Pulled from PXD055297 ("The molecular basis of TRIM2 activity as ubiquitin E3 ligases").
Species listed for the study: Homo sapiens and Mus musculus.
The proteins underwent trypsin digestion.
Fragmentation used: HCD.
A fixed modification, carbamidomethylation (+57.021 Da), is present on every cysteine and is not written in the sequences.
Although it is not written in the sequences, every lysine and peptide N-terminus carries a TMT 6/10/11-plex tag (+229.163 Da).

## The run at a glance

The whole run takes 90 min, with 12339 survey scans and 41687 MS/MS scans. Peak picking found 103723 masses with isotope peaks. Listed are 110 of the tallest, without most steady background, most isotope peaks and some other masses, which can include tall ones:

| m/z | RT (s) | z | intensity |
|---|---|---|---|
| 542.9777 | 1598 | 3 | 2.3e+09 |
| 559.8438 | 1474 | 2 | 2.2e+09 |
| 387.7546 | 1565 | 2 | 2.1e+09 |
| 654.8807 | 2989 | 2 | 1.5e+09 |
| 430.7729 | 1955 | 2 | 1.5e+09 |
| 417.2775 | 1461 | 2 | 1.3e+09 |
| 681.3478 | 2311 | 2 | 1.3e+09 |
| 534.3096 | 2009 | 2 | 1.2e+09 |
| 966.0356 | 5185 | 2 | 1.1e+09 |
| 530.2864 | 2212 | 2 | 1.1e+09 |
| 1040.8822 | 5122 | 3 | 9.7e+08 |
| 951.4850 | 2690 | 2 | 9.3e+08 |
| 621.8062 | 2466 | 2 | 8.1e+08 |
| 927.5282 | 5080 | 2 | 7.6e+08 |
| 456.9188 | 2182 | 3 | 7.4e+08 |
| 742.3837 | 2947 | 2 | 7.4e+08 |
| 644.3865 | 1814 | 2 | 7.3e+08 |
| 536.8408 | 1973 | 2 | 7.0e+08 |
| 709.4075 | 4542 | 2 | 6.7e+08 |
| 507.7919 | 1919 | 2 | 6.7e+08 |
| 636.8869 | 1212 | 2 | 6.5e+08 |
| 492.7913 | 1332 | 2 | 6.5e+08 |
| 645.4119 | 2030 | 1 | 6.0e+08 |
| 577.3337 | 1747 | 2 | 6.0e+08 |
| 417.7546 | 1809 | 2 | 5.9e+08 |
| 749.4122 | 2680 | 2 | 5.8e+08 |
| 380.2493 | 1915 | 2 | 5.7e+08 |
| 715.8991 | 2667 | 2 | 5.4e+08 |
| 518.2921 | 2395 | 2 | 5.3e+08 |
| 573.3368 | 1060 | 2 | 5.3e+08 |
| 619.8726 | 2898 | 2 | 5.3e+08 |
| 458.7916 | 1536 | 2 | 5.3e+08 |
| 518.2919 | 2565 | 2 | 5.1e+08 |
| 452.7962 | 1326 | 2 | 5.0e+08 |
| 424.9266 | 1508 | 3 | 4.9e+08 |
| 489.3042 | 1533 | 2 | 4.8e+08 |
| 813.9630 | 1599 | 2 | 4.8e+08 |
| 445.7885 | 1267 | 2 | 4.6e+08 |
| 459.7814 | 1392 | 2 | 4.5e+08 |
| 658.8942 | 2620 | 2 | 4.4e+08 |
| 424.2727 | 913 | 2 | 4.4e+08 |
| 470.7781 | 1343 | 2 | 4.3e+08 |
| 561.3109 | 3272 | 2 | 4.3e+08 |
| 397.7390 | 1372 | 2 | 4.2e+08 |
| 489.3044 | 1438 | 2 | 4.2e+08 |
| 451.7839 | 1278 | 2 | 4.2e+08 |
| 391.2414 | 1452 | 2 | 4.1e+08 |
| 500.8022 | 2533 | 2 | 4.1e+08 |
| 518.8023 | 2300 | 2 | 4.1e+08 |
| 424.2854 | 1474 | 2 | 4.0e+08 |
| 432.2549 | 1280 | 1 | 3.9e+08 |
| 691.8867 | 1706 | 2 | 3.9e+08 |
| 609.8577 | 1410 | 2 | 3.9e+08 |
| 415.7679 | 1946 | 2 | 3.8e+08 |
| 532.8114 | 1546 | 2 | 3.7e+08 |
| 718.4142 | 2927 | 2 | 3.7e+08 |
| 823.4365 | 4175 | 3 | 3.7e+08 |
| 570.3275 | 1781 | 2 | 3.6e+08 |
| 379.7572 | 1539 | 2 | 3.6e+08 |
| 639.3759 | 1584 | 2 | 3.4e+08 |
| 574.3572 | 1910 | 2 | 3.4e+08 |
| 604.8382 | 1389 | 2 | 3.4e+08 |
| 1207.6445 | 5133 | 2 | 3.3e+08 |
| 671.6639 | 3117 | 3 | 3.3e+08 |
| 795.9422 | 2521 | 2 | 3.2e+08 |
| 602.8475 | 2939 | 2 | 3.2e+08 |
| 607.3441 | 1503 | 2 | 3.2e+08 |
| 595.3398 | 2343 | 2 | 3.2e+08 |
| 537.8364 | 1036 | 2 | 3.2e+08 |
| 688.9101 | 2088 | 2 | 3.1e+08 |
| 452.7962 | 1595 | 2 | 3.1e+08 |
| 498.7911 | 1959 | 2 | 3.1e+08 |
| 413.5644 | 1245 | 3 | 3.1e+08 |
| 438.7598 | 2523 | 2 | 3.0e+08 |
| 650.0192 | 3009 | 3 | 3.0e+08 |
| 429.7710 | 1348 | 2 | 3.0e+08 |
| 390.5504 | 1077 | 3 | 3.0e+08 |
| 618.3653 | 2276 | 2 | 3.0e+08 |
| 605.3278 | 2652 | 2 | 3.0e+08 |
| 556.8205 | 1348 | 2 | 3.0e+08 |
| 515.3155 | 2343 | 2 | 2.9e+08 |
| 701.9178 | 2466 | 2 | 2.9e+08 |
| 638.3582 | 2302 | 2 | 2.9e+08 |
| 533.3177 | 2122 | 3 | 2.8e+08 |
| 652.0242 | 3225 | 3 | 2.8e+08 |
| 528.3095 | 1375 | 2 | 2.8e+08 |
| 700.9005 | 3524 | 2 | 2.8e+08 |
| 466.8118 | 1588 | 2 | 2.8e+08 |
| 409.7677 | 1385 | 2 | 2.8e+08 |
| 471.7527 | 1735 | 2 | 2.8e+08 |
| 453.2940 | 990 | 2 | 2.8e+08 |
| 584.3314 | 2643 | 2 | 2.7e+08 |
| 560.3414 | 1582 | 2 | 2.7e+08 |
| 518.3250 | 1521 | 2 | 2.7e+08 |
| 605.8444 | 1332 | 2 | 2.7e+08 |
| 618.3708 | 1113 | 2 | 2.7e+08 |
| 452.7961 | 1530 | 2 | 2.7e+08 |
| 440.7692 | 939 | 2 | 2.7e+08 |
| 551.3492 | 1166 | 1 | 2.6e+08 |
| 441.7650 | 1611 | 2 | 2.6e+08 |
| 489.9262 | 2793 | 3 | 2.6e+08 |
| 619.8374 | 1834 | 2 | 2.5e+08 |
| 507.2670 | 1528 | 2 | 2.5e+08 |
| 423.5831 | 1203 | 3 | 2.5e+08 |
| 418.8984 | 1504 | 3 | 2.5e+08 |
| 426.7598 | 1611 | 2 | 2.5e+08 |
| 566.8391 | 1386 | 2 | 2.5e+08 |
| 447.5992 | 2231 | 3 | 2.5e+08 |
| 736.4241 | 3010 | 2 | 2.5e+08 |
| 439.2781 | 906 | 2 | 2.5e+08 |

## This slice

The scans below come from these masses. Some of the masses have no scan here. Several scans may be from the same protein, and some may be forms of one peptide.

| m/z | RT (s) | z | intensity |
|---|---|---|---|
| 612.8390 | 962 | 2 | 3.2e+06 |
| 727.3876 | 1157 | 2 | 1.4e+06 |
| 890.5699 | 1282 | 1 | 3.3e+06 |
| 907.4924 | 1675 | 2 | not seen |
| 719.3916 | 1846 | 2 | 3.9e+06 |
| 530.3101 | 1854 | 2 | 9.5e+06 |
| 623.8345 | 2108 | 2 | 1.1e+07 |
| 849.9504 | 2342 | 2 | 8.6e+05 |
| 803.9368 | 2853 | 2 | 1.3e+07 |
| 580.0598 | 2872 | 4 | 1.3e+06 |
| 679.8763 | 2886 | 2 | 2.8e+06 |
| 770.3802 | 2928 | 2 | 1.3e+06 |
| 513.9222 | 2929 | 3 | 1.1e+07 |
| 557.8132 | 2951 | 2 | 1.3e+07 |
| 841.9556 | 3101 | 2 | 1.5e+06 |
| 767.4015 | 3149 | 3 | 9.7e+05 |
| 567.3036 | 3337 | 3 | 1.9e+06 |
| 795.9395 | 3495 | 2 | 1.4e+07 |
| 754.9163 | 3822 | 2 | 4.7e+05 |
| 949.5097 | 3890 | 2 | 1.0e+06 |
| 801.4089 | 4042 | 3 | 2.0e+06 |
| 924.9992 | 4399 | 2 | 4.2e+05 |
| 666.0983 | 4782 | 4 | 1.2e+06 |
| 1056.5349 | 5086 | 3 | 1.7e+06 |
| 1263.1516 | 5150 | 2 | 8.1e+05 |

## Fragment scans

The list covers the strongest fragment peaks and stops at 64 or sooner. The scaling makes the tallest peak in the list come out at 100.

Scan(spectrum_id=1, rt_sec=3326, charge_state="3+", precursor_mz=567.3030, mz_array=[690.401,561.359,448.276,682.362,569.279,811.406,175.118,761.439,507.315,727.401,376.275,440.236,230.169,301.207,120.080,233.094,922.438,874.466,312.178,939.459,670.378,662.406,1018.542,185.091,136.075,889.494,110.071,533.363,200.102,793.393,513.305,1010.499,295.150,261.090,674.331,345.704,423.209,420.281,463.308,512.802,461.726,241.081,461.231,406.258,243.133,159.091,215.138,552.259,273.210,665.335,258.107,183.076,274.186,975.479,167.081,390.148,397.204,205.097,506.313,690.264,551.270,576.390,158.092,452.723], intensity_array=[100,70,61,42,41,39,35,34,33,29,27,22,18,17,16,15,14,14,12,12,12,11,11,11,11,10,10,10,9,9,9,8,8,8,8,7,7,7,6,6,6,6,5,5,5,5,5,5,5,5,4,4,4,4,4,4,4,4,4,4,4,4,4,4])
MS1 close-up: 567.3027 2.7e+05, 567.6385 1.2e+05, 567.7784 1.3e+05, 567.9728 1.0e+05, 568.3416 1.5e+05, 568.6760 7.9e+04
Fragment assignments: 175.12 y1; 312.18 y2; 440.24 y3; 569.28 y4; 682.36 y5; 811.41 y6; 939.46 y7; 1010.50 y8; 301.21 b1; 448.28 b2; 561.36 b3; 690.40 b4; 761.44 b5; 889.49 b6; 1018.54 b7; 158.09 y1-NH3; 295.15 y2-NH3; 423.21 y3-NH3; 551.27 y4-H2O; 665.34 y5-NH3; 793.39 y6-H2O; 397.20 y6-H2O++; 922.44 y7-NH3; 461.23 y7-H2O++; 461.73 y7-NH3++; 273.21 a1; 420.28 a2; 533.36 a3; 662.41 a4; 200.10 internal-AQ; 215.14 internal-LE-CO; 243.13 internal-LE; 258.11 internal-QE; 110.07 immonium H; 120.08 immonium F; 230.17 tag ion
What it could be:
- AFLEAQELEQHR [almost certain]

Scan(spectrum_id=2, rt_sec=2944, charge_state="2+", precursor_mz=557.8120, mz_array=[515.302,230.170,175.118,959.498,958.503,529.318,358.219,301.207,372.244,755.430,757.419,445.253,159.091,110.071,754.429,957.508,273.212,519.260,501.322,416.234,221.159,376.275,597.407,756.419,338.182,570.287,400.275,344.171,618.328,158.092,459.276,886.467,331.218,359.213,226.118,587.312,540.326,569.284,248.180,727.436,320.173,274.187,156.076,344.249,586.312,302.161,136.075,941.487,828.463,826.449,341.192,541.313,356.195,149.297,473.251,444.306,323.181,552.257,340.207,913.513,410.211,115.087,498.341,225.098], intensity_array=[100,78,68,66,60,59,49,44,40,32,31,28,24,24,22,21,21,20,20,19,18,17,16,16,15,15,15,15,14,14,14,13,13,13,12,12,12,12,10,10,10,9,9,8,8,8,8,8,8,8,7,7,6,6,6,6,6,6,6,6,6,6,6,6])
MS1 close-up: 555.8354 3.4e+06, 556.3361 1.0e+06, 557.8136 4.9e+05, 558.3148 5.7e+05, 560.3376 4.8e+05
Fragment assignments: 175.12 y1; 586.31 y4; 756.42 y6; 359.21 b1; 416.23 b2; 529.32 b3; 754.43 b5; 158.09 y1-NH3; 344.17 y2-NH3; 569.28 y4-NH3; 331.22 a1; 501.32 a3; 159.09 immonium W; 230.17 tag ion
What it could be:
- EGLPQWR [more likely than not]

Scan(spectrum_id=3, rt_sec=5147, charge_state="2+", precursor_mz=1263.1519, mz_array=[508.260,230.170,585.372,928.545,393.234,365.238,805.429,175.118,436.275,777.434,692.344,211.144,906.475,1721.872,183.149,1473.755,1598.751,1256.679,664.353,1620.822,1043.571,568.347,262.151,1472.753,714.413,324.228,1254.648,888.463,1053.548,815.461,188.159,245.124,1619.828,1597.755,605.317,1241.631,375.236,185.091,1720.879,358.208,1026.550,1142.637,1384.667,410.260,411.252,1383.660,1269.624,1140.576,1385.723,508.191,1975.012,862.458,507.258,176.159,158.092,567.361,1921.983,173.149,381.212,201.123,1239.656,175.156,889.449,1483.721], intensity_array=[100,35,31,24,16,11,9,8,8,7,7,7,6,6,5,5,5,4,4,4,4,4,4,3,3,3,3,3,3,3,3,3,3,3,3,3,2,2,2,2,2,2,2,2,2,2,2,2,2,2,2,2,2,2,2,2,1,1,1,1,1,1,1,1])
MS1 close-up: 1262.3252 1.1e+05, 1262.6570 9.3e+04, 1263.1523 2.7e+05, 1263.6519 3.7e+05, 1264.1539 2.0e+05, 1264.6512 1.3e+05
Fragment assignments: 175.12 y1; 262.15 y2; 375.24 y3; 585.37 y5; 714.41 y6; 815.46 y7; 928.55 y8; 1043.57 y9; 1142.64 y10; 1256.68 y11; 1385.72 y12; 1472.75 y13; 1619.83 y14; 1720.88 y15; 393.23 b1; 508.26 b2; 605.32 b3; 692.34 b4; 805.43 b5; 906.48 b6; 1053.55 b7; 1140.58 b8; 1269.62 b9; 1383.66 b10; 1597.76 b12; 158.09 y1-NH3; 245.12 y2-NH3; 358.21 y3-NH3; 567.36 y5-H2O; 568.35 y5-NH3; 1026.55 y9-NH3; 1239.66 y11-NH3; 888.46 b6-H2O; 365.24 a1; 664.35 a4; 777.43 a5; 1241.63 a9; 1254.65 p-NH3++; 183.15 internal-PI-CO; 185.09 internal-PS; 201.12 internal-SL; 211.14 internal-PI; 324.23 internal-PII; 230.17 tag ion; 1384.67 b10 M+1; 1473.76 y13 M+1; 1598.75 b12 M+1; 1620.82 y14 M+1
What it could be:
- YDPSLTFSENVDLTEPIISR [almost certain]

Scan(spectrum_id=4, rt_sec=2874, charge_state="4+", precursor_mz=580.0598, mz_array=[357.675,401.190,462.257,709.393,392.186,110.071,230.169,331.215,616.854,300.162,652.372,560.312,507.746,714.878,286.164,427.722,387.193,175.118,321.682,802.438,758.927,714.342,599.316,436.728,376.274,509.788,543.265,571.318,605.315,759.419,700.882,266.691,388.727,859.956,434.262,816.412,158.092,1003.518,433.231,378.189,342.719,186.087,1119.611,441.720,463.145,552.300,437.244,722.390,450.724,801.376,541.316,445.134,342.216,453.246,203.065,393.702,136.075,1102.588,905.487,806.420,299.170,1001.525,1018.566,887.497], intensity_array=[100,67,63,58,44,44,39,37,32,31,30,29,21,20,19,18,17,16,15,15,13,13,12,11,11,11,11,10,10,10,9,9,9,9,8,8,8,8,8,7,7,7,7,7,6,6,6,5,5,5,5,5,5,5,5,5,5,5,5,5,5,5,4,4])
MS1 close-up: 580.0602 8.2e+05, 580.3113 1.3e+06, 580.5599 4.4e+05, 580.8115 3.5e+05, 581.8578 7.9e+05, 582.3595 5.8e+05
Fragment assignments: 175.12 y1; 266.69 y2++; 388.73 y4++; 905.49 y5; 453.25 y5++; 1018.57 y6; 509.79 y6++; 1119.61 y7; 560.31 y7++; 616.85 y8++; 652.37 y9++; 709.39 y10++; 758.93 y11++; 802.44 y12++; 859.96 y13++; 331.22 b1; 462.26 b2; 599.32 b3; 300.16 b3++; 714.34 b4; 357.68 b4++; 801.38 b5; 401.19 b5++; 450.72 b6++; 507.75 b7++; 543.27 b8++; 158.09 y1-NH3; 759.42 y4-NH3; 1102.59 y7-NH3; 700.88 y10-NH3++; 392.19 b5-H2O++; 441.72 b6-H2O++; 434.26 a2; 571.32 a3; 186.09 internal-NA; 203.07 internal-DS; 299.17 internal-NAL; 110.07 immonium H; 230.17 tag ion
What it could be:
- TMHDSVNALTLEDEKR [almost certain]

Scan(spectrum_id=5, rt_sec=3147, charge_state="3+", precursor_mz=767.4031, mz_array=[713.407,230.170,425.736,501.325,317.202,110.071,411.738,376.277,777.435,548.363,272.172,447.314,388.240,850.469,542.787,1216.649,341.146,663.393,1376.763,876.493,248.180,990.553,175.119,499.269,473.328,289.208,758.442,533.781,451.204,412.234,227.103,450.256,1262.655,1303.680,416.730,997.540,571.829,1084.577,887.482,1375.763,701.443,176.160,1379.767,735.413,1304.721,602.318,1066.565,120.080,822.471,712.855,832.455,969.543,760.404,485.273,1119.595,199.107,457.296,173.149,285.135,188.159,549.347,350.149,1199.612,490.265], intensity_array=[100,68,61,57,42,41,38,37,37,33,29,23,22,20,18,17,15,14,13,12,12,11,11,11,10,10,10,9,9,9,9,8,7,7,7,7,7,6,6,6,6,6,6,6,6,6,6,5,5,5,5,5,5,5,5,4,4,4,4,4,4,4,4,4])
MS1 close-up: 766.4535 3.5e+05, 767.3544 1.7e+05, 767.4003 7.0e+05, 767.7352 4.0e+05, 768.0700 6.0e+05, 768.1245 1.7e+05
Fragment assignments: 376.28 y1; 447.31 y2; 548.36 y3; 663.39 y4; 777.44 y5; 876.49 y6; 990.55 y7; 1119.60 y8; 1216.65 y9; 1303.68 y10; 317.20 b1; 388.24 b2; 501.33 b3; 713.41 b5; 850.47 b6; 425.74 b6++; 997.54 b7; 499.27 b7++; 1084.58 b8; 542.79 b8++; 712.86 b11++; 760.40 y5-NH3; 1199.61 y9-NH3; 832.46 b6-H2O; 416.73 b6-H2O++; 490.27 b7-H2O++; 1066.57 b8-H2O; 533.78 b8-H2O++; 289.21 a1; 473.33 a3; 822.47 a6; 969.54 a7; 199.11 internal-PE-CO; 227.10 internal-PE; 285.14 internal-HF; 341.15 internal-PEN; 350.15 internal-PDH; 110.07 immonium H; 120.08 immonium F; 230.17 tag ion
What it could be:
- SALPDHFSPENVNDTAK [almost certain]

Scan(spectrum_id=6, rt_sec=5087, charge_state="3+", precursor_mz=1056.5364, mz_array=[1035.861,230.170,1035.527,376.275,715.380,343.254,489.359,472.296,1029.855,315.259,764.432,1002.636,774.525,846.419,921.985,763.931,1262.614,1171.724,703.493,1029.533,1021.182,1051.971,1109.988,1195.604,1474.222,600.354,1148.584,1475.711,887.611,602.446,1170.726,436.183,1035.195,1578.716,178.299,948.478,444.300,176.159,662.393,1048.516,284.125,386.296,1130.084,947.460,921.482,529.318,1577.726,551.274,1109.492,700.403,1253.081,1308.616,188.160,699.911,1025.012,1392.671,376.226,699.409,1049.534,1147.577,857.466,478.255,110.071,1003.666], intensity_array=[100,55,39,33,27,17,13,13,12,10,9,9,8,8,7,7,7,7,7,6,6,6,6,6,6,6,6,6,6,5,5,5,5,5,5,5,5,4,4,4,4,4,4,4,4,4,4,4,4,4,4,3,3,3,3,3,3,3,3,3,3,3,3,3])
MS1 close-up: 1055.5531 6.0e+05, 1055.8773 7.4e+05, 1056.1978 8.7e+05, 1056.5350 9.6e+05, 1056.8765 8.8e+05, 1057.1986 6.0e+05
Fragment assignments: 376.28 y1; 489.36 y2; 602.45 y3; 703.49 y4; 774.53 y5; 887.61 y6; 1002.64 y7; 1170.73 y9; 343.25 b1; 472.30 b2; 600.35 b3; 715.38 b4; 846.42 b5; 947.46 b6; 1048.52 b7; 1147.58 b8; 1262.61 b9; 1577.73 b12; 315.26 a1; 444.30 a2; 1035.20 p-CH4SO+++; 284.13 internal-PAD; 230.17 tag ion; 1171.72 y9 M+1; 1578.72 b12 M+1
What it could be:
- LEQDMTTVDEADEGSM(ox)PADIATLLK [highly likely]

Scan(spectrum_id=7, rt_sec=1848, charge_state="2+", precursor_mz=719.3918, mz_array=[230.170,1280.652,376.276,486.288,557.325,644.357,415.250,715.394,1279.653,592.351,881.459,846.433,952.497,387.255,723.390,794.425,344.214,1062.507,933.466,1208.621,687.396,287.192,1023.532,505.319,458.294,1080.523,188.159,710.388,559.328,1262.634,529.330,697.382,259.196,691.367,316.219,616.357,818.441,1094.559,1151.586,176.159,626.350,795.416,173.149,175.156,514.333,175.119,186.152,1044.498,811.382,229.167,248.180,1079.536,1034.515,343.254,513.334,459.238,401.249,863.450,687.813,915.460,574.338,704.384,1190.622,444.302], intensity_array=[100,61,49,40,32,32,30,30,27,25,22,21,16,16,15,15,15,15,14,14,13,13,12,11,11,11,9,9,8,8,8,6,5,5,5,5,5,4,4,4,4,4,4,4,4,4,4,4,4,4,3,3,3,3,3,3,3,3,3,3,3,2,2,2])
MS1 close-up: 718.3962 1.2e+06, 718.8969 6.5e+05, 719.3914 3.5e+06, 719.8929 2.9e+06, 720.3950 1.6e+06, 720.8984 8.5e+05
Fragment assignments: 376.28 y1; 505.32 y2; 592.35 y3; 723.39 y4; 794.43 y5; 881.46 y6; 952.50 y7; 1023.53 y8; 1151.59 y10; 287.19 b1; 344.21 b2; 415.25 b3; 486.29 b4; 557.33 b5; 644.36 b6; 715.39 b7; 846.43 b8; 933.47 b9; 1062.51 b10; 574.34 y3-H2O; 863.45 y6-H2O; 626.35 b6-H2O; 697.38 b7-H2O; 915.46 b9-H2O; 1044.50 b10-H2O; 259.20 a1; 316.22 a2; 387.26 a3; 458.29 a4; 529.33 a5; 616.36 a6; 687.40 a7; 818.44 a8; 1034.52 a10; 710.39 p-H2O++; 230.17 tag ion
What it could be:
- GGAAASAMSEK [almost certain]

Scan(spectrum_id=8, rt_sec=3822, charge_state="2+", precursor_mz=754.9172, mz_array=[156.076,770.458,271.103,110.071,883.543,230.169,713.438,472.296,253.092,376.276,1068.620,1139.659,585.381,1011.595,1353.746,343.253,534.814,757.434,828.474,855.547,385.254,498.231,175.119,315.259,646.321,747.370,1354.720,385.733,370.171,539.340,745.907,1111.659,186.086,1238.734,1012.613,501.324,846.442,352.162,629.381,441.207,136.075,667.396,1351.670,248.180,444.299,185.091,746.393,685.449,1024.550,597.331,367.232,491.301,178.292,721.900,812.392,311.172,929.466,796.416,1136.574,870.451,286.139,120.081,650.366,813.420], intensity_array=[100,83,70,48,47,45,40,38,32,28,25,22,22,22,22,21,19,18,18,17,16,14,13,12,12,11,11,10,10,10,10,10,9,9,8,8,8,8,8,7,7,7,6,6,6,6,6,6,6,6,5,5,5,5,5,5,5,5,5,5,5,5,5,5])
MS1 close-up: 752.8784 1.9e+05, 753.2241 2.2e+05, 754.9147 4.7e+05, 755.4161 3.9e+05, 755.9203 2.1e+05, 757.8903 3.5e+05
Fragment assignments: 156.08 y1; 271.10 y2; 370.17 y3; 441.21 y4; 498.23 y5; 343.25 b1; 472.30 b2; 585.38 b3; 713.44 b4; 770.46 b5; 883.54 b6; 1011.60 b7; 1068.62 b8; 1139.66 b9; 1238.73 b10; 1353.75 b11; 253.09 y2-H2O; 352.16 y3-H2O; 315.26 a1; 444.30 a2; 855.55 a6; 1111.66 a9; 745.91 p-H2O++; 186.09 internal-QG; 286.14 internal-AVD; 110.07 immonium H; 230.17 tag ion
What it could be:
- LELQGIQGAVDH [almost certain]

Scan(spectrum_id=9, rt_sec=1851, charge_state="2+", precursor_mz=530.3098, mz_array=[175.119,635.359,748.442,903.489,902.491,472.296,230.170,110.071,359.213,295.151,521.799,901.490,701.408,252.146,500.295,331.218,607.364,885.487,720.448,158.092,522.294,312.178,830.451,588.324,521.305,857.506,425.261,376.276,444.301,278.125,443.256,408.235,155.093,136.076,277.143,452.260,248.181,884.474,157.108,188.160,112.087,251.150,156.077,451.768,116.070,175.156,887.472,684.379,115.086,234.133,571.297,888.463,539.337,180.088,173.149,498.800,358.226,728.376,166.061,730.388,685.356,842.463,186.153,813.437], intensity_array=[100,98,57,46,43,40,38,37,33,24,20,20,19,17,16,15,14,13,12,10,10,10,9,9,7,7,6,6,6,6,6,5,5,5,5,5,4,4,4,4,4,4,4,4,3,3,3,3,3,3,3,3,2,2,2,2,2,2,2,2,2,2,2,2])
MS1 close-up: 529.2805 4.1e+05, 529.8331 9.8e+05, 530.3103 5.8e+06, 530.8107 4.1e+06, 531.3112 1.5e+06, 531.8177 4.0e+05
Fragment assignments: nothing assigned
What it could be: unidentified

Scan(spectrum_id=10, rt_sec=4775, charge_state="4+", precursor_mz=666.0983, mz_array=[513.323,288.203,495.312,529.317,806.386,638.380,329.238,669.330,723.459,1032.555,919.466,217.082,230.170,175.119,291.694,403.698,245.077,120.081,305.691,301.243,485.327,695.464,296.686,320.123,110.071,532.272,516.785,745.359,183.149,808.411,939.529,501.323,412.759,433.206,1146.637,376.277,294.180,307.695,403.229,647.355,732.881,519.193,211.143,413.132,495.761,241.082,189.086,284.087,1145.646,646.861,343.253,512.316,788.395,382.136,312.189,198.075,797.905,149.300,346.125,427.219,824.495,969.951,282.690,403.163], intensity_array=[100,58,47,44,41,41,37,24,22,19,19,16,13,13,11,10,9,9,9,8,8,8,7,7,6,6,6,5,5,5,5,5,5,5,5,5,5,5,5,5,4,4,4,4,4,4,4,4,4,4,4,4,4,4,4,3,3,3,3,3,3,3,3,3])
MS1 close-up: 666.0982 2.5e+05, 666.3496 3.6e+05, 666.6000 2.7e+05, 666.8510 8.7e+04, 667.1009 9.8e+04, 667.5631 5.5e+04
Fragment assignments: 175.12 y1; 288.20 y2; 403.23 y3; 532.27 y4; 669.33 y5; 806.39 y6; 403.70 y6++; 919.47 y7; 1032.56 y8; 516.79 y8++; 1145.65 y9; 646.86 y10++; 732.88 y12++; 969.95 y16++; 329.24 b1; 513.32 b3; 723.46 b5; 824.50 b6; 939.53 b7; 495.31 b3-H2O; 301.24 a1; 485.33 a3; 695.46 a5; 183.15 internal-PL-CO; 189.09 internal-TD-CO; 211.14 internal-PL; 217.08 internal-TD; 245.08 internal-DE; 294.18 internal-PLT-H2O; 312.19 internal-PLT; 320.12 internal-GDF; 346.13 internal-TDE; 382.14 internal-HED; 427.22 internal-PLTD; 433.21 internal-GDFI; 519.19 internal-HHED; 110.07 immonium H; 120.08 immonium F; 230.17 tag ion
What it could be:
- VPSPLTDEEGDFILIHHEDLR [almost certain]

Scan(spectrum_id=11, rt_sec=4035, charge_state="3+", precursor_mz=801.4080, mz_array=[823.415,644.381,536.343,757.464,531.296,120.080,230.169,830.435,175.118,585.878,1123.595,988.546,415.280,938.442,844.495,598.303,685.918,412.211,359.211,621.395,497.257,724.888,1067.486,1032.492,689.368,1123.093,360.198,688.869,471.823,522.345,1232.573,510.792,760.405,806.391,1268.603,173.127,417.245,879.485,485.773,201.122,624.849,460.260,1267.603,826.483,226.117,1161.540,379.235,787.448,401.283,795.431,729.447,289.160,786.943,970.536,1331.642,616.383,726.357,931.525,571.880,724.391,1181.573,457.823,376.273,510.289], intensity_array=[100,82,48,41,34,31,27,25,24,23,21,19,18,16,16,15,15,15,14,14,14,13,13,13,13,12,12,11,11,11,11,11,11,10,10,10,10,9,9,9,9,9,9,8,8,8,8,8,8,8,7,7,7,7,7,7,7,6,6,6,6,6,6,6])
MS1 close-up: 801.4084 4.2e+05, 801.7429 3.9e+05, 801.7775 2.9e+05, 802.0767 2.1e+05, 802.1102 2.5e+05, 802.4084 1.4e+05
Fragment assignments: 175.12 y1; 289.16 y2; 360.20 y3; 497.26 y4; 598.30 y5; 726.36 y6; 823.42 y7; 412.21 y7++; 938.44 y8; 1067.49 y9; 1267.60 y11; 359.21 b1; 460.26 b2; 531.30 b3; 644.38 b4; 757.46 b5; 844.50 b6; 931.53 b7; 988.55 b8; 806.39 y7-NH3; 826.48 b6-H2O; 970.54 b8-H2O; 616.38 a4; 173.13 internal-LS-CO; 201.12 internal-LS; 226.12 internal-PQ; 120.08 immonium F; 230.17 tag ion; 1268.60 y11 M+1
What it could be:
- ETALLSSGFSLEDPQTHANR [almost certain]

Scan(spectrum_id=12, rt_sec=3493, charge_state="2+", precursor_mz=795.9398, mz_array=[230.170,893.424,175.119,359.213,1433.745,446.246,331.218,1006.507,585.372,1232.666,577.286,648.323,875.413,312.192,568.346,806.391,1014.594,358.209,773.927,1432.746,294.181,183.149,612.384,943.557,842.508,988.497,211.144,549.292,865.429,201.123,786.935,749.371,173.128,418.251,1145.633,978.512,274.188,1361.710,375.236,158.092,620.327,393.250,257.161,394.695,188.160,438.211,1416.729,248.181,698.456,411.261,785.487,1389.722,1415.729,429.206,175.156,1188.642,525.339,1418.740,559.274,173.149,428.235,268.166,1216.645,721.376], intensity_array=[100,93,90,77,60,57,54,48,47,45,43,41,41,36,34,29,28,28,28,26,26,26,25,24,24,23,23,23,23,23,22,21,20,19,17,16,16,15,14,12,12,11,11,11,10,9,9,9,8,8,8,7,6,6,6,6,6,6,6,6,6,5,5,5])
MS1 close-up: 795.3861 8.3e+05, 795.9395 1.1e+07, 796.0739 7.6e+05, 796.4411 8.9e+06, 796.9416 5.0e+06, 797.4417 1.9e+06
Fragment assignments: 175.12 y1; 274.19 y2; 375.24 y3; 585.37 y5; 698.46 y6; 785.49 y7; 393.25 y7++; 842.51 y8; 943.56 y9; 1014.59 y10; 1145.63 y11; 1232.67 y12; 359.21 b1; 446.25 b2; 577.29 b3; 648.32 b4; 749.37 b5; 806.39 b6; 893.42 b7; 1006.51 b8; 1216.65 b10; 158.09 y1-NH3; 257.16 y2-NH3; 358.21 y3-NH3; 568.35 y5-NH3; 428.24 b2-H2O; 559.27 b3-H2O; 875.41 b7-H2O; 988.50 b8-H2O; 331.22 a1; 418.25 a2; 549.29 a3; 620.33 a4; 721.38 a5; 865.43 a7; 978.51 a8; 786.94 p-H2O++; 173.13 internal-SI-CO; 183.15 internal-IP-CO; 201.12 internal-SI; 211.14 internal-IP; 294.18 internal-PIT-H2O; 312.19 internal-PIT; 411.26 internal-SIPI; 230.17 tag ion
What it could be:
- ESMATGSIPITVR [almost certain]

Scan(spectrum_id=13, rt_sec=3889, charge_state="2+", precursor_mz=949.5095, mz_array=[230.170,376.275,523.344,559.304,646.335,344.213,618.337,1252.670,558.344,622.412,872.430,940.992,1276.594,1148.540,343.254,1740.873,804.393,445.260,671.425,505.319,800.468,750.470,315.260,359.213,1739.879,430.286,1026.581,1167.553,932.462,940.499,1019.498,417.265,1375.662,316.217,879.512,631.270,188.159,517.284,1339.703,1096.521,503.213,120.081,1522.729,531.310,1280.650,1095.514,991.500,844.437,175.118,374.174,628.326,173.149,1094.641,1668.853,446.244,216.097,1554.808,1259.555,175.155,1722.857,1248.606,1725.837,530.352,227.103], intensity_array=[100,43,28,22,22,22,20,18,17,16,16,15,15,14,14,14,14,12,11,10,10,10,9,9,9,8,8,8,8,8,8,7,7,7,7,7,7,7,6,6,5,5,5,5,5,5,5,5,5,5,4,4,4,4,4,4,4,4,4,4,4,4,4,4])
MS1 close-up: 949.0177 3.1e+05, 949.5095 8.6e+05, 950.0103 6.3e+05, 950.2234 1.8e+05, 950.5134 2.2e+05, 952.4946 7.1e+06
Fragment assignments: 376.28 y1; 523.34 y2; 622.41 y3; 750.47 y4; 879.51 y5; 1026.58 y6; 1252.67 y8; 1339.70 y9; 1554.81 y11; 344.21 b1; 445.26 b2; 559.30 b3; 646.34 b4; 872.43 b6; 1019.50 b7; 1148.54 b8; 1276.59 b9; 1375.66 b10; 1522.73 b11; 628.33 b4-H2O; 316.22 a1; 417.27 a2; 531.31 a3; 618.34 a4; 844.44 a6; 991.50 a7; 1248.61 a9; 940.50 p-H2O++; 940.99 p-NH3++; 216.10 internal-TN; 227.10 internal-PE; 374.17 internal-PEF; 503.21 internal-PEFE; 631.27 internal-PEFEQ; 120.08 immonium F; 230.17 tag ion
What it could be:
- NTNSPEFEQVFK [almost certain]

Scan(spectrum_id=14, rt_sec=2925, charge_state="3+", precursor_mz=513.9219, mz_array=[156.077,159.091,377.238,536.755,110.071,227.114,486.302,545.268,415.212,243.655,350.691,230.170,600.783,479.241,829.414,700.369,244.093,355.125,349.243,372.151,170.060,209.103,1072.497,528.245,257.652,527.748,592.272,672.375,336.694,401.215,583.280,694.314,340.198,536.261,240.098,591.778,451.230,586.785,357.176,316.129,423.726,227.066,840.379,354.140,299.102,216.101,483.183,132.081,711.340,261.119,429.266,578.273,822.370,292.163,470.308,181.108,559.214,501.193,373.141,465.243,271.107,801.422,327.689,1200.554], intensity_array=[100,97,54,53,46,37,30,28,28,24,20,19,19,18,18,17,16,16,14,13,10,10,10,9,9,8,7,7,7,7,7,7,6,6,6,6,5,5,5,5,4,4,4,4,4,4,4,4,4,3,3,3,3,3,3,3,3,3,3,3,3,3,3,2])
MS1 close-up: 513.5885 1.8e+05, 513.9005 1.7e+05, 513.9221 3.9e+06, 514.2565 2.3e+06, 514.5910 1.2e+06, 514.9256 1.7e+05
Fragment assignments: 156.08 y1; 227.11 y2; 340.20 y3; 583.28 y5; 711.34 y6; 840.38 y7; 377.24 b1; 257.65 b2++; 700.37 b3; 350.69 b3++; 829.41 b4; 415.21 b4++; 479.24 b5++; 1072.50 b6; 536.76 b6++; 1200.55 b7; 600.78 b7++; 209.10 y2-H2O; 451.23 y4-NH3; 694.31 y6-NH3; 822.37 y7-H2O; 527.75 b6-H2O++; 528.25 b6-NH3++; 591.78 b7-H2O++; 592.27 b7-NH3++; 349.24 a1; 486.30 a2; 672.38 a3; 801.42 a4; 244.09 internal-QD; 316.13 internal-WE; 357.18 internal-DQI; 372.15 internal-QDQ; 501.19 internal-EQDQ; 559.21 internal-WEQD; 110.07 immonium H; 159.09 immonium W; 230.17 tag ion
What it could be:
- FHWEQDQIAH [almost certain]

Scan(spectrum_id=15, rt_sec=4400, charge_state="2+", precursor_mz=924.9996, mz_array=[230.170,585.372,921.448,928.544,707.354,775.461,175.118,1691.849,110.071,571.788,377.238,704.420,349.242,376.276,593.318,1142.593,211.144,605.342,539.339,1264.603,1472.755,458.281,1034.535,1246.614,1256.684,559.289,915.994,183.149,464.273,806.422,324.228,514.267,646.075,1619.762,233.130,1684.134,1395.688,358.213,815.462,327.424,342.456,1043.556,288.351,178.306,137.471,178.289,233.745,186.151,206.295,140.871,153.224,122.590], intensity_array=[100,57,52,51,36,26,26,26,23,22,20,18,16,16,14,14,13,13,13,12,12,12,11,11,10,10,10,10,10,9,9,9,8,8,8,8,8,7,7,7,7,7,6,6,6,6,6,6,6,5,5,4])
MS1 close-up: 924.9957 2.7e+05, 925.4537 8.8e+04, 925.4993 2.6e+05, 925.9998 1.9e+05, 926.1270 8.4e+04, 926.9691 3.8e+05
Against scan 3, the neutral mass is about 676.30 Da lighter. Recurring here: that scan's y1, y5, y7, y8, y11 and y13. Shifted by that mass: that scan's b7 to 377.24 (b1 here), b8 to 464.27 (b2 here), b9 to 593.32 (b3 here), b10 to 707.35 (b4 here), b12 to 921.45 (b6 here).
Fragment assignments: 175.12 y1; 585.37 y5; 815.46 y7; 928.54 y8; 1256.68 y11; 1472.76 y13; 377.24 b1; 464.27 b2; 593.32 b3; 707.35 b4; 806.42 b5; 921.45 b6; 1034.54 b7; 358.21 y3-NH3; 1246.61 b9-H2O; 349.24 a1; 915.99 p-H2O++; 183.15 internal-PI-CO; 211.14 internal-PI; 324.23 internal-PII; 230.17 tag ion
What it could be:
- FSENVDLTEPIISR [almost certain]

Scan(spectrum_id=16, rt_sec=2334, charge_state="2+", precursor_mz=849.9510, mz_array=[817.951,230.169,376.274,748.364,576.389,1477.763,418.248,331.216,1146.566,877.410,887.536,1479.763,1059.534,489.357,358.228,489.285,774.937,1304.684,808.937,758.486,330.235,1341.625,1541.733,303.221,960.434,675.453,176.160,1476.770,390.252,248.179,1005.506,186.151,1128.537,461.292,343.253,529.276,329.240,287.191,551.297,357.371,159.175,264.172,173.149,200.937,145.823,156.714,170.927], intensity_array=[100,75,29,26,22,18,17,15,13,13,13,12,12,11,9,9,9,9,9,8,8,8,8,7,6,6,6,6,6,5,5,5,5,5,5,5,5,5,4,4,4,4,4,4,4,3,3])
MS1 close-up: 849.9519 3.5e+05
Fragment assignments: 376.27 y1; 489.36 y2; 576.39 y3; 675.45 y4; 331.22 b1; 418.25 b2; 489.29 b3; 748.36 b6; 877.41 b7; 887.54 y6-CH4SO; 1304.68 y11-CH4SO; 303.22 a1; 390.25 a2; 461.29 a3; 817.95 p-CH4SO++; 230.17 tag ion
What it could be:
- TSASGDEM(ox)VSLK [almost certain]

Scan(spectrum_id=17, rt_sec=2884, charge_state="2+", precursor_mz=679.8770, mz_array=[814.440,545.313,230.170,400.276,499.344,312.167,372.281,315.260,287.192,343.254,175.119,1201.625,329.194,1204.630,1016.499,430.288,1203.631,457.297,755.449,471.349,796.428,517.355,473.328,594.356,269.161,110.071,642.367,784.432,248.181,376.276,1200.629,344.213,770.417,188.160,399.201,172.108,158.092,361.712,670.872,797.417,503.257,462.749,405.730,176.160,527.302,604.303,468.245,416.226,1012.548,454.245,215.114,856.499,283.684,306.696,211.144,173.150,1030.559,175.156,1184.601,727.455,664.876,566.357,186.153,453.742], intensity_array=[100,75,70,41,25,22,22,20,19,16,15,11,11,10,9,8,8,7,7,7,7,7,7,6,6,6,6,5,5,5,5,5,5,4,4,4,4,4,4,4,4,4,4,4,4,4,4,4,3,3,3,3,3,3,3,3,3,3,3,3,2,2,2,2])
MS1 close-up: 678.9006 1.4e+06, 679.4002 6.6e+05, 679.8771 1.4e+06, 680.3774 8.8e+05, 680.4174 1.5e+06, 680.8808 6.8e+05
Fragment assignments: 175.12 y1; 329.19 y3; 416.23 y4; 503.26 y5; 604.30 y6; 814.44 y8; 1016.50 y10; 343.25 b1; 430.29 b2; 545.31 b3; 642.37 b4; 755.45 b5; 856.50 b6; 1030.56 b8; 158.09 y1-NH3; 215.11 y2-NH3; 312.17 y3-NH3; 399.20 y4-NH3; 796.43 y8-H2O; 797.42 y8-NH3; 527.30 b3-H2O; 1012.55 b8-H2O; 315.26 a1; 727.46 a5; 670.87 p-H2O++; 211.14 internal-PL; 230.17 tag ion
What it could be:
- ISDPLTSSPGR [almost certain]

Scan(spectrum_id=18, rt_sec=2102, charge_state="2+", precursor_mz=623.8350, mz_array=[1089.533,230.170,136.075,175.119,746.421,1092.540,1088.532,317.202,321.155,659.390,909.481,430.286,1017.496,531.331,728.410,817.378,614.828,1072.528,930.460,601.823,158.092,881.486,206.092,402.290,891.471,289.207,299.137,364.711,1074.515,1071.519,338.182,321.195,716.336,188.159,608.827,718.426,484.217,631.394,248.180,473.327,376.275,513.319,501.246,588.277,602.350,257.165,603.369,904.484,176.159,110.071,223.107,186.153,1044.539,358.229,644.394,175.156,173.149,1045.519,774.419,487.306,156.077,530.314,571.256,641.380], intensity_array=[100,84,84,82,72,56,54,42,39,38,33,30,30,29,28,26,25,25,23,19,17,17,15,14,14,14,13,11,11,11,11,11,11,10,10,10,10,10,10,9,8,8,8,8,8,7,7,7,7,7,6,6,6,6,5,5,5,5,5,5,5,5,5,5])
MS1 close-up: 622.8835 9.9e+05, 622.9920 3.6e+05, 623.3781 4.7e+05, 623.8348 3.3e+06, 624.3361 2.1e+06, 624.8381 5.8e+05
Fragment assignments: 175.12 y1; 338.18 y2; 501.25 y3; 588.28 y4; 716.34 y5; 817.38 y6; 930.46 y7; 317.20 b1; 430.29 b2; 531.33 b3; 659.39 b4; 746.42 b5; 909.48 b6; 158.09 y1-NH3; 321.16 y2-NH3; 484.22 y3-NH3; 571.26 y4-NH3; 513.32 b3-H2O; 641.38 b4-H2O; 728.41 b5-H2O; 891.47 b6-H2O; 289.21 a1; 402.29 a2; 631.39 a4; 718.43 a5; 881.49 a6; 614.83 p-H2O++; 136.08 immonium Y; 230.17 tag ion
What it could be:
- SITQSYYR [almost certain]

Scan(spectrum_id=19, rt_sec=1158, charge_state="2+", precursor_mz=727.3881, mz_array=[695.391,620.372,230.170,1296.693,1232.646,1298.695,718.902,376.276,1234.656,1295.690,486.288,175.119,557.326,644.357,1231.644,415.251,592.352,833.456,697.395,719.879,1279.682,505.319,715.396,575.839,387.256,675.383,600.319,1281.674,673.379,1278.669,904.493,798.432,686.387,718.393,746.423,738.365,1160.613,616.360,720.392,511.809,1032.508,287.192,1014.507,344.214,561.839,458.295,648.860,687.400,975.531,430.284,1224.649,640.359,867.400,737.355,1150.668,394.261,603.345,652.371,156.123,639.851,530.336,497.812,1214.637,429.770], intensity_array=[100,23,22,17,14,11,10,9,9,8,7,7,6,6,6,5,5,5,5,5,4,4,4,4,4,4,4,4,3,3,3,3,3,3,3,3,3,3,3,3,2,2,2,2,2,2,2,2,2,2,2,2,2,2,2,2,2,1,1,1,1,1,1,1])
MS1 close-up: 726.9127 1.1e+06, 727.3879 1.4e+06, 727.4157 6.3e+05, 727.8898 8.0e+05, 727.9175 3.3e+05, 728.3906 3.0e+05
Compared with scan 7, the neutral mass is about 15.99 Da heavier. Shared peaks include scan 7's b3, b4, b5, b6, b7, y1, y2 and y3.
Fragment assignments: 376.28 y1; 505.32 y2; 592.35 y3; 287.19 b1; 344.21 b2; 415.25 b3; 486.29 b4; 557.33 b5; 644.36 b6; 715.40 b7; 746.42 y5-CH4SO; 833.46 y6-CH4SO; 904.49 y7-CH4SO; 975.53 y8-CH4SO; 798.43 b8-CH4SO; 1014.51 b10-CH4SO; 387.26 a3; 458.30 a4; 616.36 a6; 687.40 a7; 695.39 p-CH4SO++; 230.17 tag ion
What it could be:
- GGAAASAM(ox)SEK [almost certain]

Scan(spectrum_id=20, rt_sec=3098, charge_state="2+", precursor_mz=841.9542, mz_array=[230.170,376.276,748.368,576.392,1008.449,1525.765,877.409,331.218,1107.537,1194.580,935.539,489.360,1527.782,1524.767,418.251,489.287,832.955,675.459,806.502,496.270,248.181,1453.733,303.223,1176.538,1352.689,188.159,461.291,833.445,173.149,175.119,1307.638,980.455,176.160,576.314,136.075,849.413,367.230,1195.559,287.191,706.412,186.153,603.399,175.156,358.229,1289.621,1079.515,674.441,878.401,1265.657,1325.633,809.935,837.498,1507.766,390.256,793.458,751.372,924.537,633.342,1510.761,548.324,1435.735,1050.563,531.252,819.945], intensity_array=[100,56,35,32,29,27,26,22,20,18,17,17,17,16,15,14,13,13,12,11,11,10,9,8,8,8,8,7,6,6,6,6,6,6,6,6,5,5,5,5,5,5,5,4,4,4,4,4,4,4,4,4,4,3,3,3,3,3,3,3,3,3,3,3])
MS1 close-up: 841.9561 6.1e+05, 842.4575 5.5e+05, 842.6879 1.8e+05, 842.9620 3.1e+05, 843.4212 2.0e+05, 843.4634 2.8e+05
Relative to scan 16, this peptide measures about 15.99 Da lighter. Shared peaks include scan 16's b2, b3, b6, b7, y1, y2, y3 and y4.
Fragment assignments: 376.28 y1; 489.36 y2; 576.39 y3; 675.46 y4; 806.50 y5; 935.54 y6; 1050.56 y7; 1265.66 y10; 1352.69 y11; 331.22 b1; 418.25 b2; 489.29 b3; 576.31 b4; 633.34 b5; 748.37 b6; 877.41 b7; 1008.45 b8; 1307.64 b11; 1176.54 b10-H2O; 1289.62 b11-H2O; 303.22 a1; 390.26 a2; 461.29 a3; 548.32 a4; 849.41 a7; 980.46 a8; 832.96 p-H2O++; 833.45 p-NH3++; 230.17 tag ion
What it could be:
- TSASGDEMVSLK [almost certain]

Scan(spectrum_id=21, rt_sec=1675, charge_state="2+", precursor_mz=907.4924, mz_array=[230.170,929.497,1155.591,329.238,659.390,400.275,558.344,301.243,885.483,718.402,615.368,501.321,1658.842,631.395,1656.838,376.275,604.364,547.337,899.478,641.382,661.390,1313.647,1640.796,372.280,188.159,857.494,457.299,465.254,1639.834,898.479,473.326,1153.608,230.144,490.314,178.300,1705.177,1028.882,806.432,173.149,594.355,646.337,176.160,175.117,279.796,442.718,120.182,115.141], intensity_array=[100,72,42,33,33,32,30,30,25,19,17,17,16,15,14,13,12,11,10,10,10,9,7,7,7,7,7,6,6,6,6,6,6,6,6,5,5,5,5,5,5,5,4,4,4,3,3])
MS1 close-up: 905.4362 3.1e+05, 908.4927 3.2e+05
Fragment assignments: 376.28 y1; 490.31 y2; 547.34 y3; 604.36 y4; 661.39 y5; 718.40 y6; 929.50 y8; 465.25 y8++; 1155.59 y10; 1313.65 y12; 329.24 b1; 400.28 b2; 501.32 b3; 558.34 b4; 659.39 b5; 885.48 b7; 1153.61 b10; 641.38 b5-H2O; 301.24 a1; 372.28 a2; 473.33 a3; 631.40 a5; 857.49 a7; 898.48 p-H2O++; 230.17 tag ion
What it could be:
- VATGTPEPNGGGGNK [almost certain]

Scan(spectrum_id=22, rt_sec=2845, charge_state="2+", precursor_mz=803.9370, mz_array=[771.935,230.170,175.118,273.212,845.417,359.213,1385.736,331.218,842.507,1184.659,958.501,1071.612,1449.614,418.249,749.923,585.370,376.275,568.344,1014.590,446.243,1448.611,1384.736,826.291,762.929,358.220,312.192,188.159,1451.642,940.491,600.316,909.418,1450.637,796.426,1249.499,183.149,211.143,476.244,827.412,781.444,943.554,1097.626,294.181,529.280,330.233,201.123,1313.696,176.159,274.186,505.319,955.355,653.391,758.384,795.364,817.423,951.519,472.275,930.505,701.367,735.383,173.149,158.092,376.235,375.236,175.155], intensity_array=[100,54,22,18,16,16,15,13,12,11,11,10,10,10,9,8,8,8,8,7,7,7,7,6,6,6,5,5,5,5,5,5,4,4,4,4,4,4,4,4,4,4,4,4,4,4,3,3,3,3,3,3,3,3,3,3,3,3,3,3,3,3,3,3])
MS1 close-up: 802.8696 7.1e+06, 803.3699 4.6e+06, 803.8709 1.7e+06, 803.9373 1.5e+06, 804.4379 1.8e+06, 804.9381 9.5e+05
Relative to scan 12, the neutral mass is about 15.99 Da heavier. Shared peaks include that scan's b2, y1, y2, y3, y5, y8, y9 and y10. Shifted by that mass: scan 12's b7 to 909.42.
Fragment assignments: 175.12 y1; 274.19 y2; 375.24 y3; 585.37 y5; 842.51 y8; 943.55 y9; 1014.59 y10; 359.21 b1; 446.24 b2; 909.42 b7; 158.09 y1-NH3; 568.34 y5-NH3; 1097.63 y11-CH4SO; 1184.66 y12-CH4SO; 529.28 b3-CH4SO; 600.32 b4-CH4SO; 701.37 b5-CH4SO; 758.38 b6-CH4SO; 845.42 b7-CH4SO; 958.50 b8-CH4SO; 331.22 a1; 418.25 a2; 771.94 p-CH4SO++; 294.18 internal-PIT-H2O; 312.19 internal-PIT; 230.17 tag ion
What it could be:
- ESM(ox)ATGSIPITVR [almost certain]

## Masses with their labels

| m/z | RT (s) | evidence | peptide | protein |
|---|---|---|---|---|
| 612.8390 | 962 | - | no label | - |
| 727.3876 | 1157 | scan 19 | GGAAASAM(ox)SEK | Vps35l |
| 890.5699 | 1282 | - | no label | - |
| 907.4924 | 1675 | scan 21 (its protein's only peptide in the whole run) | VATGTPEPNGGGGNK | Slc22a17 (rests on one peptide) |
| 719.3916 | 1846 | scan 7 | GGAAASAMSEK | Vps35l |
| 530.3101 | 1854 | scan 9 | no label | - |
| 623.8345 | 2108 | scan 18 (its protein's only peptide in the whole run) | SITQSYYR | Rab30 (rests on one peptide) |
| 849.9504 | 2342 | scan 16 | TSASGDEM(ox)VSLK | Hsp90aa1 |
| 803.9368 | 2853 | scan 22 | ESM(ox)ATGSIPITVR | Mcm2 |
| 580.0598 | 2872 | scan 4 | TMHDSVNALTLEDEKR | Vps35l |
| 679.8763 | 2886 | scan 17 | ISDPLTSSPGR | Mcm2 |
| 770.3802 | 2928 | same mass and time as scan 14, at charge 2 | FHWEQDQIAH | Abcf2 |
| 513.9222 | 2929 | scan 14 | FHWEQDQIAH | Abcf2 |
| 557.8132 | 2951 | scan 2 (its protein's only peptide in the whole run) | EGLPQWR (uncertain) | Inpp5f, if the peptide is right (rests on one peptide) |
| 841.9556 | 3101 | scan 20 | TSASGDEMVSLK | Hsp90aa1 |
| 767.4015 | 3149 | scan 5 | SALPDHFSPENVNDTAK | Vps35l |
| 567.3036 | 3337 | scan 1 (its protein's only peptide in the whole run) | AFLEAQELEQHR | Znf629 (rests on one peptide) |
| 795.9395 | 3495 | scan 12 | ESMATGSIPITVR | Mcm2 |
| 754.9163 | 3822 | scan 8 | LELQGIQGAVDH | Glod4 |
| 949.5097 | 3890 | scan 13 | NTNSPEFEQVFK | Cc2d1b |
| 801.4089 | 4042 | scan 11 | ETALLSSGFSLEDPQTHANR | Hsp90aa1 |
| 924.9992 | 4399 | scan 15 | FSENVDLTEPIISR | Mcm2 |
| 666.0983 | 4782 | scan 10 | VPSPLTDEEGDFILIHHEDLR | Cc2d1b |
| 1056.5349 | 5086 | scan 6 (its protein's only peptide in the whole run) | LEQDMTTVDEADEGSM(ox)PADIATLLK | Smarcad1 (rests on one peptide) |
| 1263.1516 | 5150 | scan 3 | YDPSLTFSENVDLTEPIISR | Mcm2 |

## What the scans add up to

- Scans 3, 12, 15, 17 and 22: 4 peptides of DNA replication licensing factor MCM2 (Mcm2, P97310). These scans cover residues 20-30, 637-656 and 753-765 of its 904 residues.
- Scans 4, 5, 7 and 19: 3 peptides of VPS35 endosomal protein-sorting factor-like (Vps35l, Q8BWQ6). These scans cover residues 147-157, 258-274 and 616-631 of its 963 residues.
- Scans 10 and 13: 2 peptides of Coiled-coil and C2 domain-containing protein 1B (Cc2d1b, Q8BRN9). These scans cover residues 581-601 and 738-749 of its 848 residues.
- Scans 11, 16 and 20: 2 peptides of Heat shock protein HSP 90-alpha (Hsp90aa1, P07901). These scans cover residues 468-479 and 669-688 of its 733 residues.